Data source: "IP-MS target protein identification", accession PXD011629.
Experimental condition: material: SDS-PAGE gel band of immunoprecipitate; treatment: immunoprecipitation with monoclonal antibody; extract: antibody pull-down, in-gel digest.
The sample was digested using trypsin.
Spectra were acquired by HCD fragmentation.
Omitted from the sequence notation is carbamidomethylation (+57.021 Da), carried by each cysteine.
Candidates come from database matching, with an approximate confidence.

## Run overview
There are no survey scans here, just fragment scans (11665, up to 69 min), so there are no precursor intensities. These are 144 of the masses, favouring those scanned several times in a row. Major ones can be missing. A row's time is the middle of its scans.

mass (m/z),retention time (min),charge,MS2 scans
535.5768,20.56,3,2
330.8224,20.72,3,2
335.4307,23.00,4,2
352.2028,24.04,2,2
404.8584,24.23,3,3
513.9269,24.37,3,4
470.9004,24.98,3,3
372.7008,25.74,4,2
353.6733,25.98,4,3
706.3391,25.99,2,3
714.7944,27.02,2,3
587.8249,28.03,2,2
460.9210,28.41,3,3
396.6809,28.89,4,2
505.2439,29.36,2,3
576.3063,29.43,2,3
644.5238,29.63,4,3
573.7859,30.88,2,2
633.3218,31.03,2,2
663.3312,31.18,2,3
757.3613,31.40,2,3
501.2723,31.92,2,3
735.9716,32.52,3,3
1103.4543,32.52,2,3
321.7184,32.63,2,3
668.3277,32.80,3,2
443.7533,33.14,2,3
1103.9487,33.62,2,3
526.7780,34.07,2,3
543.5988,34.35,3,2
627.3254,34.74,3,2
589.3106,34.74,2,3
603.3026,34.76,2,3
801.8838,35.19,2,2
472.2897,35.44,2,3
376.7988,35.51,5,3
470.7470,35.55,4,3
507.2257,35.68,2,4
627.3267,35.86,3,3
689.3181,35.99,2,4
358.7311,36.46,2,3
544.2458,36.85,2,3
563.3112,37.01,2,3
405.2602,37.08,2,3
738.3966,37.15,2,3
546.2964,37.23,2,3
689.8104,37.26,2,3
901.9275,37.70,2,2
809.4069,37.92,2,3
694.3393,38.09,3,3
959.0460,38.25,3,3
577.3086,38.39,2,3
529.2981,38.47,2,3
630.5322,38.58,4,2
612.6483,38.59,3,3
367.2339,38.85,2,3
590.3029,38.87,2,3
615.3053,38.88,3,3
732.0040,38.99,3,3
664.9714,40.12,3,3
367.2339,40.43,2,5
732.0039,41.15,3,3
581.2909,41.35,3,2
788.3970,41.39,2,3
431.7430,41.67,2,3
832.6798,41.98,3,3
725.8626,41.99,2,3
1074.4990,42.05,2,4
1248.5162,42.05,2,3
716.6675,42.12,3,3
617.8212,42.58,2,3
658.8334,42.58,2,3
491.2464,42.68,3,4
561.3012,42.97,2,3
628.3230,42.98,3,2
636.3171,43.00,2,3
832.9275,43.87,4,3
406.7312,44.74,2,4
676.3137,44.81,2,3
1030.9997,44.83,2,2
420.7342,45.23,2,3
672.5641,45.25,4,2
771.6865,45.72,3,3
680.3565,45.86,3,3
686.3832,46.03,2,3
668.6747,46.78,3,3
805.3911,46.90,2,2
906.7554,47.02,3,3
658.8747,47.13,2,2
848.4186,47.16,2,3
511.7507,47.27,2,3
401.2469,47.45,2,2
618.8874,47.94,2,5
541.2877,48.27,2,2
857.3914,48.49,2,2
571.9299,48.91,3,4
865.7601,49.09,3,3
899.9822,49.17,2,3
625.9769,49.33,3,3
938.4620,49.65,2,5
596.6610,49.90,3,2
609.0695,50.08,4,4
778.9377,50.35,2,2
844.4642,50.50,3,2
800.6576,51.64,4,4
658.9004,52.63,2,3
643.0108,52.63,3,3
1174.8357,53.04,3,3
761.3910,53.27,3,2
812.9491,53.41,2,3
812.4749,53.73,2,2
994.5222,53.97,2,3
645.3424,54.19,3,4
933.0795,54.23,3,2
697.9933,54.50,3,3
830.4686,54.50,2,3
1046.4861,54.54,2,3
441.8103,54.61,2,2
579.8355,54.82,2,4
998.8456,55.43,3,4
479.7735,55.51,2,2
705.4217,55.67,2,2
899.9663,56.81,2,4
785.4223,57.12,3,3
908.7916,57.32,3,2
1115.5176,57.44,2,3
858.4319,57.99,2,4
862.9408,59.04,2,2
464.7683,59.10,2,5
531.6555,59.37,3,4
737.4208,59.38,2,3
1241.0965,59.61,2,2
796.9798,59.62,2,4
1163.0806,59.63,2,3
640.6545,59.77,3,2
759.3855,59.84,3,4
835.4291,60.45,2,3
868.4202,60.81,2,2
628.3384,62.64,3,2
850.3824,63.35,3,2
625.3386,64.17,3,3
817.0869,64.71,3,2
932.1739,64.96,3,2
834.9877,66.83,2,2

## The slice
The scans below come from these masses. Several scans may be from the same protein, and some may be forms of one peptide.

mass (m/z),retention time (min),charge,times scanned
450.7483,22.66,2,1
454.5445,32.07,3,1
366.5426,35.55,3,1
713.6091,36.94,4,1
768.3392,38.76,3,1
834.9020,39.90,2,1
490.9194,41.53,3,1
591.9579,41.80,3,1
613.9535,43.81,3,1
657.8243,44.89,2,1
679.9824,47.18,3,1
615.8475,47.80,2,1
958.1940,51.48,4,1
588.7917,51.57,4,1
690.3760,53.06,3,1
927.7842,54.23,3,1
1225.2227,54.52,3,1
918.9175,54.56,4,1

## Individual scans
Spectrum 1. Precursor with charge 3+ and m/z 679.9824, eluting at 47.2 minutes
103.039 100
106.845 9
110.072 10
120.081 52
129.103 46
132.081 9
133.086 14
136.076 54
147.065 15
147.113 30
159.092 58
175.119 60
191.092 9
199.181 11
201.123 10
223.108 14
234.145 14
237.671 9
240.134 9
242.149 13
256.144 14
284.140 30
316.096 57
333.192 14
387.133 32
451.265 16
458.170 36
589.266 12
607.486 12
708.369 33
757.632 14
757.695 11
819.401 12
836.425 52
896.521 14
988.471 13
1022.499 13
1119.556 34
Suggested sequence: EGM[+15.9949]AALQSDPWQQELYR
ID confidence: 0.90
From: Very long-chain specific acyl-CoA dehydrogenase, mitochondrial (ACADVL, P49748, Homo sapiens)
Identified fragments:
y1	175.119
imm. W	159.092
b3-H2O	316.096
imm. Y	136.076
y6	836.425
b5-H2O	458.170
y8	1119.556
y5	708.369
b4-H2O	387.133
internal-PW	284.140
y3	451.265
internal-PW-CO	256.144
y7	1022.499
internal-LQ	242.149
b6	589.266
y6-NH3	819.401

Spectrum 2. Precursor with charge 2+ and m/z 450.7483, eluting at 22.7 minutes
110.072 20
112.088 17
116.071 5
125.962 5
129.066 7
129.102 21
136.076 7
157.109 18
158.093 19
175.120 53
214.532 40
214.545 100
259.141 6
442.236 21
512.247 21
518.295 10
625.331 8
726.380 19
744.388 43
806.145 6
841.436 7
Suggested sequence: RPEEITR
ID confidence: 0.99
From: Mucin-5AC (MUC5AC, P98088, Homo sapiens)
Identified fragments:
y1	175.120
y6	744.388
parent-NH3^2	442.236
b4	512.247
y1-NH3	158.093
b6	726.380
y1-H2O	157.109
imm. R-NH3	112.088
y4	518.295
b5	625.331
y2-NH3	259.141

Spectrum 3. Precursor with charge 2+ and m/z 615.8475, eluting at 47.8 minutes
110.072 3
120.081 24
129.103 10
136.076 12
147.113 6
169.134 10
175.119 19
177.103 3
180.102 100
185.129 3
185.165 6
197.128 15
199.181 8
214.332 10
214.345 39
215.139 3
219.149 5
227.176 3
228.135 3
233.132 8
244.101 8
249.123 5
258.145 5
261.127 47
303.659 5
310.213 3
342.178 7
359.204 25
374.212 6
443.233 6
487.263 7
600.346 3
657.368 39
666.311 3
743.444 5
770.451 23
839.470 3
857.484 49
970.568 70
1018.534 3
Suggested sequence: LM[+15.9949]LSLGLQPSR
ID confidence: 0.99
From: Pentatricopeptide repeat-containing protein 1, mitochondrial (PTCD1, O75127, Homo sapiens)
Identified fragments:
y9	970.568
y8	857.484
b2	261.127
y6	657.368
y3	359.204
y7	770.451
y1	175.119
b2-CH4SO	197.128
a2	233.132
y3-NH3	342.178
y4	487.263
b4-H2O	443.233
b3	374.212
internal-SLG	258.145
y5	600.346
b3-CH4SO	310.213
y8-H2O	839.470

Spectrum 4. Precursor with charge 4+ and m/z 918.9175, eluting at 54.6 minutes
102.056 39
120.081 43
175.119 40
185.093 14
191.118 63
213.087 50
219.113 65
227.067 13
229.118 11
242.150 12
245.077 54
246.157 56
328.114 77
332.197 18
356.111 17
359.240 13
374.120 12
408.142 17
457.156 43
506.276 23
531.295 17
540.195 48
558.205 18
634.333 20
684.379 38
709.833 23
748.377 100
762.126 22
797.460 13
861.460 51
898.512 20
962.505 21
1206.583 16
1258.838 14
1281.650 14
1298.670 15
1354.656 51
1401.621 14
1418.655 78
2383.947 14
Suggested sequence: AFLQAILEHEEENEEEDEVPDDETLNQM[+15.9949]IAR
ID confidence: 0.90
From: SWI/SNF-related matrix-associated actin-dependent regulator of chromatin subfamily A member 2 (SMARCA2, P51531, Homo sapiens)
Identified fragments:
y6	748.377
y12	1418.655
internal-PDD	328.114
b2	219.113
a2	191.118
y2	246.157
internal-ED	245.077
y7	861.460
y12-CH4SO	1354.656
internal-PD	213.087
imm. F	120.081
internal-PDDE	457.156
y1	175.119
imm. E	102.056
y6-CH4SO	684.379
y12^2	709.833
y4	506.276
y8	962.505
y8-CH4SO	898.512
y5	634.333
b3	332.197
internal-PDDET	558.205
internal-EED-H2O	356.111
b5	531.295
y10	1206.583
b11	1281.650
internal-PD-CO	185.093
y12-NH3	1401.621
y3	359.240
y7-CH4SO	797.460
internal-ED-H2O	227.067
internal-EED	374.120
internal-LQ	242.150
internal-EV	229.118

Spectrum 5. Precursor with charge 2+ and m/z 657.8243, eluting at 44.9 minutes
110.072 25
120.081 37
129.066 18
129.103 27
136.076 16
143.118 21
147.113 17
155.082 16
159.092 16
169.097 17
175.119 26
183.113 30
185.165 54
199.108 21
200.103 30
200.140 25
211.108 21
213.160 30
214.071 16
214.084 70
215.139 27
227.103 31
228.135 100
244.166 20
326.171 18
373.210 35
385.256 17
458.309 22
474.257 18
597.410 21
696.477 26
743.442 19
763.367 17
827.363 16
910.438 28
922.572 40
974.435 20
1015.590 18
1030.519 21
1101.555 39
Suggested sequence: LNIFDM[+15.9949]M[+15.9949]AVTK
ID confidence: 0.90
From: Small ribosomal subunit protein mS31 (MRPS31, Q92665, Homo sapiens)
Identified fragments:
b2	228.135
imm. F	120.081
y8-CH4SO	910.438
y1-H2O	129.103
a2	200.140
b2-NH3	211.108
y8	974.435
y7-CH4SO	763.367
y1	147.113
y7	827.363

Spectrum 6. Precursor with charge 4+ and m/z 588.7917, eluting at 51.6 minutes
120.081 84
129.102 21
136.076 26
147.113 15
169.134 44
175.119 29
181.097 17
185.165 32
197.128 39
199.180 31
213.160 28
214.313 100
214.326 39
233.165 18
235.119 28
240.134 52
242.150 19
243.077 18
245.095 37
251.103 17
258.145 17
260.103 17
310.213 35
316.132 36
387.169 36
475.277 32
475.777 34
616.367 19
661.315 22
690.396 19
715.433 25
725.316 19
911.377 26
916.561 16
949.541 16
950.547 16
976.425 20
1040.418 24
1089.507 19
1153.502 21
Suggested sequence: GSLFPM[+15.9949]AAPVLVIEADHHM[+15.9949]ER
ID confidence: 0.90
From: Thymidine kinase 2, mitochondrial (TK2, O00142, Homo sapiens)
Identified fragments:
imm. F	120.081
b3-H2O	240.134
internal-PM[+15.9949]AA	387.169
internal-PM[+15.9949]A	316.132
internal-PVL	310.213
y1	175.119
y7	911.377
y8	1040.418
y5-CH4SO	661.315
y9	1153.502
y8-CH4SO	976.425
y5	725.316
y9-CH4SO	1089.507
b3	258.145

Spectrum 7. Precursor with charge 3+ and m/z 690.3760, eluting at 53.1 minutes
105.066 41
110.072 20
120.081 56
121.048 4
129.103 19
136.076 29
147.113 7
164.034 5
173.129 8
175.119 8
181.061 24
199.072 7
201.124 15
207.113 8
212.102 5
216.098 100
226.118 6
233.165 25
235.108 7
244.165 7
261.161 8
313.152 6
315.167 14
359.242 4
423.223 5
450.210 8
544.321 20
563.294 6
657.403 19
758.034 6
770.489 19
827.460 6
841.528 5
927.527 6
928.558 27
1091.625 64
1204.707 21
Suggested sequence: SQVTPNTHIYSALINAAIR
ID confidence: 0.99
From: Pentatricopeptide repeat-containing protein 1, mitochondrial (PTCD1, O75127, Homo sapiens)
Identified fragments:
b2	216.098
y10	1091.625
imm. Y	136.076
y9	928.558
y11	1204.707
imm. H	110.072
y5	544.321
y6	657.403
y7	770.489
internal-VT	201.124
b3	315.167
internal-VT-CO	173.129
y1	175.119
internal-PNTH	450.210
b2-NH3	199.072
internal-PNTHI	563.294
y15^2	827.460
internal-TPN	313.152
y8	841.528
internal-PN	212.102
y3	359.242

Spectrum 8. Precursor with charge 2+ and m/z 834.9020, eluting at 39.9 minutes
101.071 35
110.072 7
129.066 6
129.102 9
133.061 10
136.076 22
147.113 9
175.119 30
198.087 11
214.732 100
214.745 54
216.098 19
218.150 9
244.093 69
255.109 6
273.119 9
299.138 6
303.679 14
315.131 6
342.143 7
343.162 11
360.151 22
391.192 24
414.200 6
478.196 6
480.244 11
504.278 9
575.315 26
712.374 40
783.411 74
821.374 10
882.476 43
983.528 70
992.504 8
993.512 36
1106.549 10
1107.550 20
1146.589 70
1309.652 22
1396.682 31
Suggested sequence: GSQSYYTVAHAISER
ID confidence: 0.99
From: SWI/SNF-related matrix-associated actin-dependent regulator of chromatin subfamily A member 2 (SMARCA2, P51531, Homo sapiens)
Identified fragments:
y7	783.411
y9	983.528
y10	1146.589
y8	882.476
y6	712.374
imm. Q	101.071
y12	1396.682
y1	175.119
y5	575.315
y3	391.192
imm. Y	136.076
y11	1309.652
b4	360.151
internal-SQ	216.098
internal-SQ-H2O	198.087
y4	504.278
b3	273.119
imm. H	110.072
b4-H2O	342.143
b3-H2O	255.109

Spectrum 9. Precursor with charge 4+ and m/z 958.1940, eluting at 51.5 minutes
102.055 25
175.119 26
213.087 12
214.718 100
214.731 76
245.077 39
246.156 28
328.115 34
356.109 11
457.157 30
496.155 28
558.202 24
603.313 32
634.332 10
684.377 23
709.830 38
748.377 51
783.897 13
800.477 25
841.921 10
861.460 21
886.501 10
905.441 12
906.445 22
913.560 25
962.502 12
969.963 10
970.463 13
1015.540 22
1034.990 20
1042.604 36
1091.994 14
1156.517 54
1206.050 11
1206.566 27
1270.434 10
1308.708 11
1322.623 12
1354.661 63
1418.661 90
Suggested sequence: RAFLQAILEHEEENEEEDEVPDDETLNQM[+15.9949]IAR via the M+1 peak
ID confidence: 0.90
From: SWI/SNF-related matrix-associated actin-dependent regulator of chromatin subfamily A member 2 (SMARCA2, P51531, Homo sapiens)
Identified fragments:
y12	1418.661
y12-CH4SO	1354.661
b19^2	1156.517
y6	748.377
internal-ED	245.077
y12^2	709.830
b9	1042.604
internal-PDD	328.115
internal-PDDE	457.157
y2	246.156
y10	1206.566
y1	175.119
b8	913.560
imm. E	102.055
b7	800.477
internal-PDDET	558.202
y6-CH4SO	684.377
y7	861.460
b18^2	1091.994
b16^2 M+1	970.463
b13^2	783.897
b15^2	905.441
internal-PD	213.087
y8	962.502
b11	1308.708
b20^2	1206.050
b16^2	969.963
y5	634.332

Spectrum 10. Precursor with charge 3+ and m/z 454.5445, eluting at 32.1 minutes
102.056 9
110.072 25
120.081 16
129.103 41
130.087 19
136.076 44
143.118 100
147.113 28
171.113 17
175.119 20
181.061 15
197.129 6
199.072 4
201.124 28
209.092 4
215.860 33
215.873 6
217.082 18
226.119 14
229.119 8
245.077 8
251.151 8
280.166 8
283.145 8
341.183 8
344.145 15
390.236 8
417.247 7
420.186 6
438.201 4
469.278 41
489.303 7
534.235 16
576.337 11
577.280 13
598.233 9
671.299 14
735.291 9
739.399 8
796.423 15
Suggested sequence: GIVEDIHCGSM[+15.9949]K
ID confidence: 0.90
From: SWI/SNF-related matrix-associated actin-dependent regulator of chromatin subfamily A member 2 (SMARCA2, P51531, Homo sapiens)
Identified fragments:
a2	143.118
y1-H2O	129.103
y1	147.113
imm. H	110.072
y1-NH3	130.087
b2	171.113
y5-CH4SO	534.235
internal-VED	344.145
imm. E	102.056
y5	598.233
y6	735.291
y4	438.201
Looks chimeric with: LGYSVTAAK, 2+, precursor 455.26. Ions: y4 390.236, y5 489.303, y6 576.337, y7 739.399, y8 796.423

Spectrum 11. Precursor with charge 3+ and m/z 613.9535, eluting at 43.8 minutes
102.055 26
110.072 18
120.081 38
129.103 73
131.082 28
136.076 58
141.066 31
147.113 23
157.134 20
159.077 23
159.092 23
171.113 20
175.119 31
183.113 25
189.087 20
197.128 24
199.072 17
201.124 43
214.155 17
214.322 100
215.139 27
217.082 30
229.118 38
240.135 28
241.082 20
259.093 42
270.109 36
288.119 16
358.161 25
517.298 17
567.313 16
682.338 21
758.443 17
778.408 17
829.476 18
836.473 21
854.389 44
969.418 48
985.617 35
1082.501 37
Suggested sequence: no peptide assigned

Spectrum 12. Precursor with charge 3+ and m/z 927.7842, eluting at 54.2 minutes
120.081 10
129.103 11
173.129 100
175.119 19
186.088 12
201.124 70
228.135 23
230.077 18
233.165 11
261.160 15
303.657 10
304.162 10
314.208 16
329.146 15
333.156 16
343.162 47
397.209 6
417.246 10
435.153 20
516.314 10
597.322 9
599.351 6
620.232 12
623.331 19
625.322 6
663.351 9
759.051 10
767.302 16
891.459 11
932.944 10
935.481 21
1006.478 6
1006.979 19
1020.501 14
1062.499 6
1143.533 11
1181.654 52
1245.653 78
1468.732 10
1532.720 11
Suggested sequence: SLLNDVQFGQFGDDPKEEVM[+15.9949]VLER
ID confidence: 0.99
From: Cyclin-K (CCNK, O75909, Homo sapiens)
Identified fragments:
a2	173.129
y10	1245.653
b2	201.124
y10-CH4SO	1181.654
internal-LND	343.162
internal-LN	228.135
internal-FGDD	435.153
y1	175.119
y10^2	623.331
internal-ND	230.077
b3	314.208
internal-QFG	333.156
internal-NDV	329.146
y8	1020.501
internal-GQ	186.088
y7	891.459
y13	1532.720
y13-CH4SO	1468.732
y4	516.314
y16^2	932.944
imm. F	120.081
y3	417.246
y2	304.162
y5	663.351
y5-CH4SO	599.351
b6-NH3	625.322
y17^2	1006.478

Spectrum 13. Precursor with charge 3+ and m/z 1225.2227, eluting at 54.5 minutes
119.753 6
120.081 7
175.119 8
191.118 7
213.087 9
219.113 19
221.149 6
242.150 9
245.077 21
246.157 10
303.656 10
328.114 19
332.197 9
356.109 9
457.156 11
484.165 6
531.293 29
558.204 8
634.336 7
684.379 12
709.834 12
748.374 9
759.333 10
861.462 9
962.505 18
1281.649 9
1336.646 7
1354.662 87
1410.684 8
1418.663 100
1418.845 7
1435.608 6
Suggested sequence: AFLQAILEHEEENEEEDEVPDDETLNQM[+15.9949]IAR via the M+1 peak
ID confidence: 0.60
Alternative assignments: AFLQAILEHEEQNMEEDEVPDDETLNQM[+15.9949]IAR, probability 0.30
From: SWI/SNF-related matrix-associated actin-dependent regulator of chromatin subfamily A member 2 (SMARCA2, P51531, Homo sapiens), if the peptide is right
Identified fragments for the first candidate:
y12	1418.663
y12-CH4SO	1354.662
b5	531.293
internal-ED	245.077
b2	219.113
internal-PDD	328.114
y8	962.505
y12^2	709.834
y6-CH4SO	684.379
internal-PDDE	457.156
y2	246.157
internal-PD	213.087
y6	748.374
y7	861.462
b3	332.197
b11	1281.649
internal-LQ	242.150
y1	175.119
b12	1410.684
internal-PDDET	558.204
a2	191.118
imm. F	120.081
y5	634.336

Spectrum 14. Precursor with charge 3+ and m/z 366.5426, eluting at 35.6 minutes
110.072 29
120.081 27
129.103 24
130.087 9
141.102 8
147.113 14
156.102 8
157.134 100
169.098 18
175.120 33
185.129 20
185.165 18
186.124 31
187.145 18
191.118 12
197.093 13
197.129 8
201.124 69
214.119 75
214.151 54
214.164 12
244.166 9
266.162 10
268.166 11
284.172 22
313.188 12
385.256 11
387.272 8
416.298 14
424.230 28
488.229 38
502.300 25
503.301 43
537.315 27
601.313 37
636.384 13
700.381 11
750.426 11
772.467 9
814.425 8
Suggested sequence: AIVNVIGM[+15.9949]HK
ID confidence: 0.99
From: Splicing factor 3B subunit 1 (SF3B1, O75533, Homo sapiens)
Identified fragments:
a2	157.134
y4	488.229
y5	601.313
imm. H	110.072
y4-CH4SO	424.230
y5-CH4SO	537.315
y1-H2O	129.103
y2	284.172
b2	185.129
y1	147.113
y6-CH4SO	636.384
internal-VNV	313.188
y6	700.381
y7-CH4SO	750.426
y2-H2O	266.162
y1-NH3	130.087
y7	814.425

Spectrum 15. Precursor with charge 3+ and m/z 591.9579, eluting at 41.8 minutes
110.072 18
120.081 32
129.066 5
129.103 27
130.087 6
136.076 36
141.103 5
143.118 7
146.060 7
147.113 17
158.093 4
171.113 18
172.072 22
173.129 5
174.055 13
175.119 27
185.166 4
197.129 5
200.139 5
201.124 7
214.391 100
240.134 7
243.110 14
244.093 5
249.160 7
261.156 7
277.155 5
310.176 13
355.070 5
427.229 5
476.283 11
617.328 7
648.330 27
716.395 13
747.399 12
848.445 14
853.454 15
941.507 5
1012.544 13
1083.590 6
Suggested sequence: AGNLM[+15.9949]SAM[+15.9949]LHVEALER
ID confidence: 0.90
From: Pentatricopeptide repeat-containing protein 1, mitochondrial (PTCD1, O75127, Homo sapiens)
Identified fragments:
y1	175.119
imm. H	110.072
y7	853.454
b3	243.110
y6	716.395
y5	617.328
b2	129.066
y7^2	427.229
y1-NH3	158.093

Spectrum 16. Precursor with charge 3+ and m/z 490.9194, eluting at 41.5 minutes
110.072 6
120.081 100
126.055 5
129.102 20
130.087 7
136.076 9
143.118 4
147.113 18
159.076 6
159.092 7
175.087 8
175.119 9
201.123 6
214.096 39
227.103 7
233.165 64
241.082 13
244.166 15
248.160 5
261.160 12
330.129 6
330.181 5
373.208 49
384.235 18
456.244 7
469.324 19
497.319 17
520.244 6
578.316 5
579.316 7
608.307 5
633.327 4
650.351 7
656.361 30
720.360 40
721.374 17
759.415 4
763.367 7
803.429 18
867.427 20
Suggested sequence: RLNIFDM[+15.9949]M[+15.9949]AVTK
ID confidence: 0.90
From: Small ribosomal subunit protein mS31 (MRPS31, Q92665, Homo sapiens)
Identified fragments:
imm. F	120.081
y1-H2O	129.102
a4	469.324
b3	384.235
y1	147.113
b4	497.319
y1-NH3	130.087
y7-CH4SO	763.367
y4-NH3^2	201.123
y2	248.160
b6	759.415
Looks chimeric with: IFSLM[+15.9949]PEK, 2+, precursor 490.76. Ions: b2 261.160, y3 373.208, y4 520.244, y5 633.327, y6 720.360, y7 867.427

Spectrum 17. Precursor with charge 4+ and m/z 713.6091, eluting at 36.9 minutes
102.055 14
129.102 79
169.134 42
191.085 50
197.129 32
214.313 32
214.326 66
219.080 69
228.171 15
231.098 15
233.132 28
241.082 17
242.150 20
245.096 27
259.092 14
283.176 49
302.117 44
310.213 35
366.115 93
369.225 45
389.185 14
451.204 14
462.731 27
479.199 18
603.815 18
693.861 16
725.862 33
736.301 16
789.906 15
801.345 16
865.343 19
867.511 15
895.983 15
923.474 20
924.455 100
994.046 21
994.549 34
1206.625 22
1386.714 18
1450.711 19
Suggested sequence: none found

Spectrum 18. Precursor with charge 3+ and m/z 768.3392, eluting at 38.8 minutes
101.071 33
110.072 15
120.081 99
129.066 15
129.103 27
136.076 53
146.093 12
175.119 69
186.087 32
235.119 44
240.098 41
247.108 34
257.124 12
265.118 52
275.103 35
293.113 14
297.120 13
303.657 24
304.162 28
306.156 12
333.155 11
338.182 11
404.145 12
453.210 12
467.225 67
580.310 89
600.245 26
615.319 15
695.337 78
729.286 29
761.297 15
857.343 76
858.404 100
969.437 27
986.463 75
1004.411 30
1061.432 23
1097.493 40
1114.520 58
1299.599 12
Suggested sequence: TVHDM[+15.9949]EQFGQQQYDIYER
ID confidence: 0.99
From: Plakophilin-4 (PKP4, Q99569, Homo sapiens)
Identified fragments:
y6	858.404
imm. F	120.081
y4	580.310
y5	695.337
b7	857.343
y7	986.463
y1	175.119
y3	467.225
y8	1114.520
imm. Y	136.076
internal-YE-CO	265.118
y8-NH3	1097.493
internal-YE-H2O	275.103
imm. Q	101.071
internal-GQ	186.087
b8	1004.411
b6	729.286
y2	304.162
y7-NH3	969.437
b5	600.245
b9	1061.432
imm. H	110.072
internal-YE	293.113
b4	453.210
internal-QQ	257.124
y10	1299.599
internal-QFG	333.155
b3	338.182

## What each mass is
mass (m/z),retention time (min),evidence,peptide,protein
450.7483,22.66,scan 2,RPEEITR,MUC5AC
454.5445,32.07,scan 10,GIVEDIHCGSM[+15.9949]K,SMARCA2
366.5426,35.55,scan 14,AIVNVIGM[+15.9949]HK,SF3B1
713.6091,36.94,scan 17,unlabelled,-
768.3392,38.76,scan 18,TVHDM[+15.9949]EQFGQQQYDIYER,PKP4
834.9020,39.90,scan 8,GSQSYYTVAHAISER,SMARCA2
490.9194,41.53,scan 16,RLNIFDM[+15.9949]M[+15.9949]AVTK,MRPS31
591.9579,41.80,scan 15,AGNLM[+15.9949]SAM[+15.9949]LHVEALER,PTCD1
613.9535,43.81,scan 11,unlabelled,-
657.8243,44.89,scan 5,LNIFDM[+15.9949]M[+15.9949]AVTK,MRPS31
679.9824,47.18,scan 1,EGM[+15.9949]AALQSDPWQQELYR,ACADVL
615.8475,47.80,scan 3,LM[+15.9949]LSLGLQPSR,PTCD1
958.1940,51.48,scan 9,RAFLQAILEHEEENEEEDEVPDDETLNQM[+15.9949]IAR via the M+1 peak,SMARCA2
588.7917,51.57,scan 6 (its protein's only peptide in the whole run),GSLFPM[+15.9949]AAPVLVIEADHHM[+15.9949]ER,TK2 (rests on one peptide)
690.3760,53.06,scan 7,SQVTPNTHIYSALINAAIR,PTCD1
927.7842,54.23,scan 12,SLLNDVQFGQFGDDPKEEVM[+15.9949]VLER,CCNK
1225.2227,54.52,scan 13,AFLQAILEHEEENEEEDEVPDDETLNQM[+15.9949]IAR via the M+1 peak (uncertain),"SMARCA2, if the peptide is right"
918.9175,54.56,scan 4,AFLQAILEHEEENEEEDEVPDDETLNQM[+15.9949]IAR,SMARCA2

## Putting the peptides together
- Scans 3, 7 and 15: 3 peptides of Pentatricopeptide repeat-containing protein 1, mitochondrial (PTCD1, O75127, Homo sapiens). These scans cover residues 309-319, 371-386 and 581-599 of its 700 residues.
- Scans 4, 8, 9 and 10: 4 peptides of SWI/SNF-related matrix-associated actin-dependent regulator of chromatin subfamily A member 2 (SMARCA2, P51531, Homo sapiens). These scans cover residues 84-95, 697-711 and 1214-1245 of its 1590 residues. Scan 13 may belong here too.
- Scans 5 and 16: 2 peptides of Small ribosomal subunit protein mS31 (MRPS31, Q92665, Homo sapiens). These scans cover residues 255-266 of its 395 residues.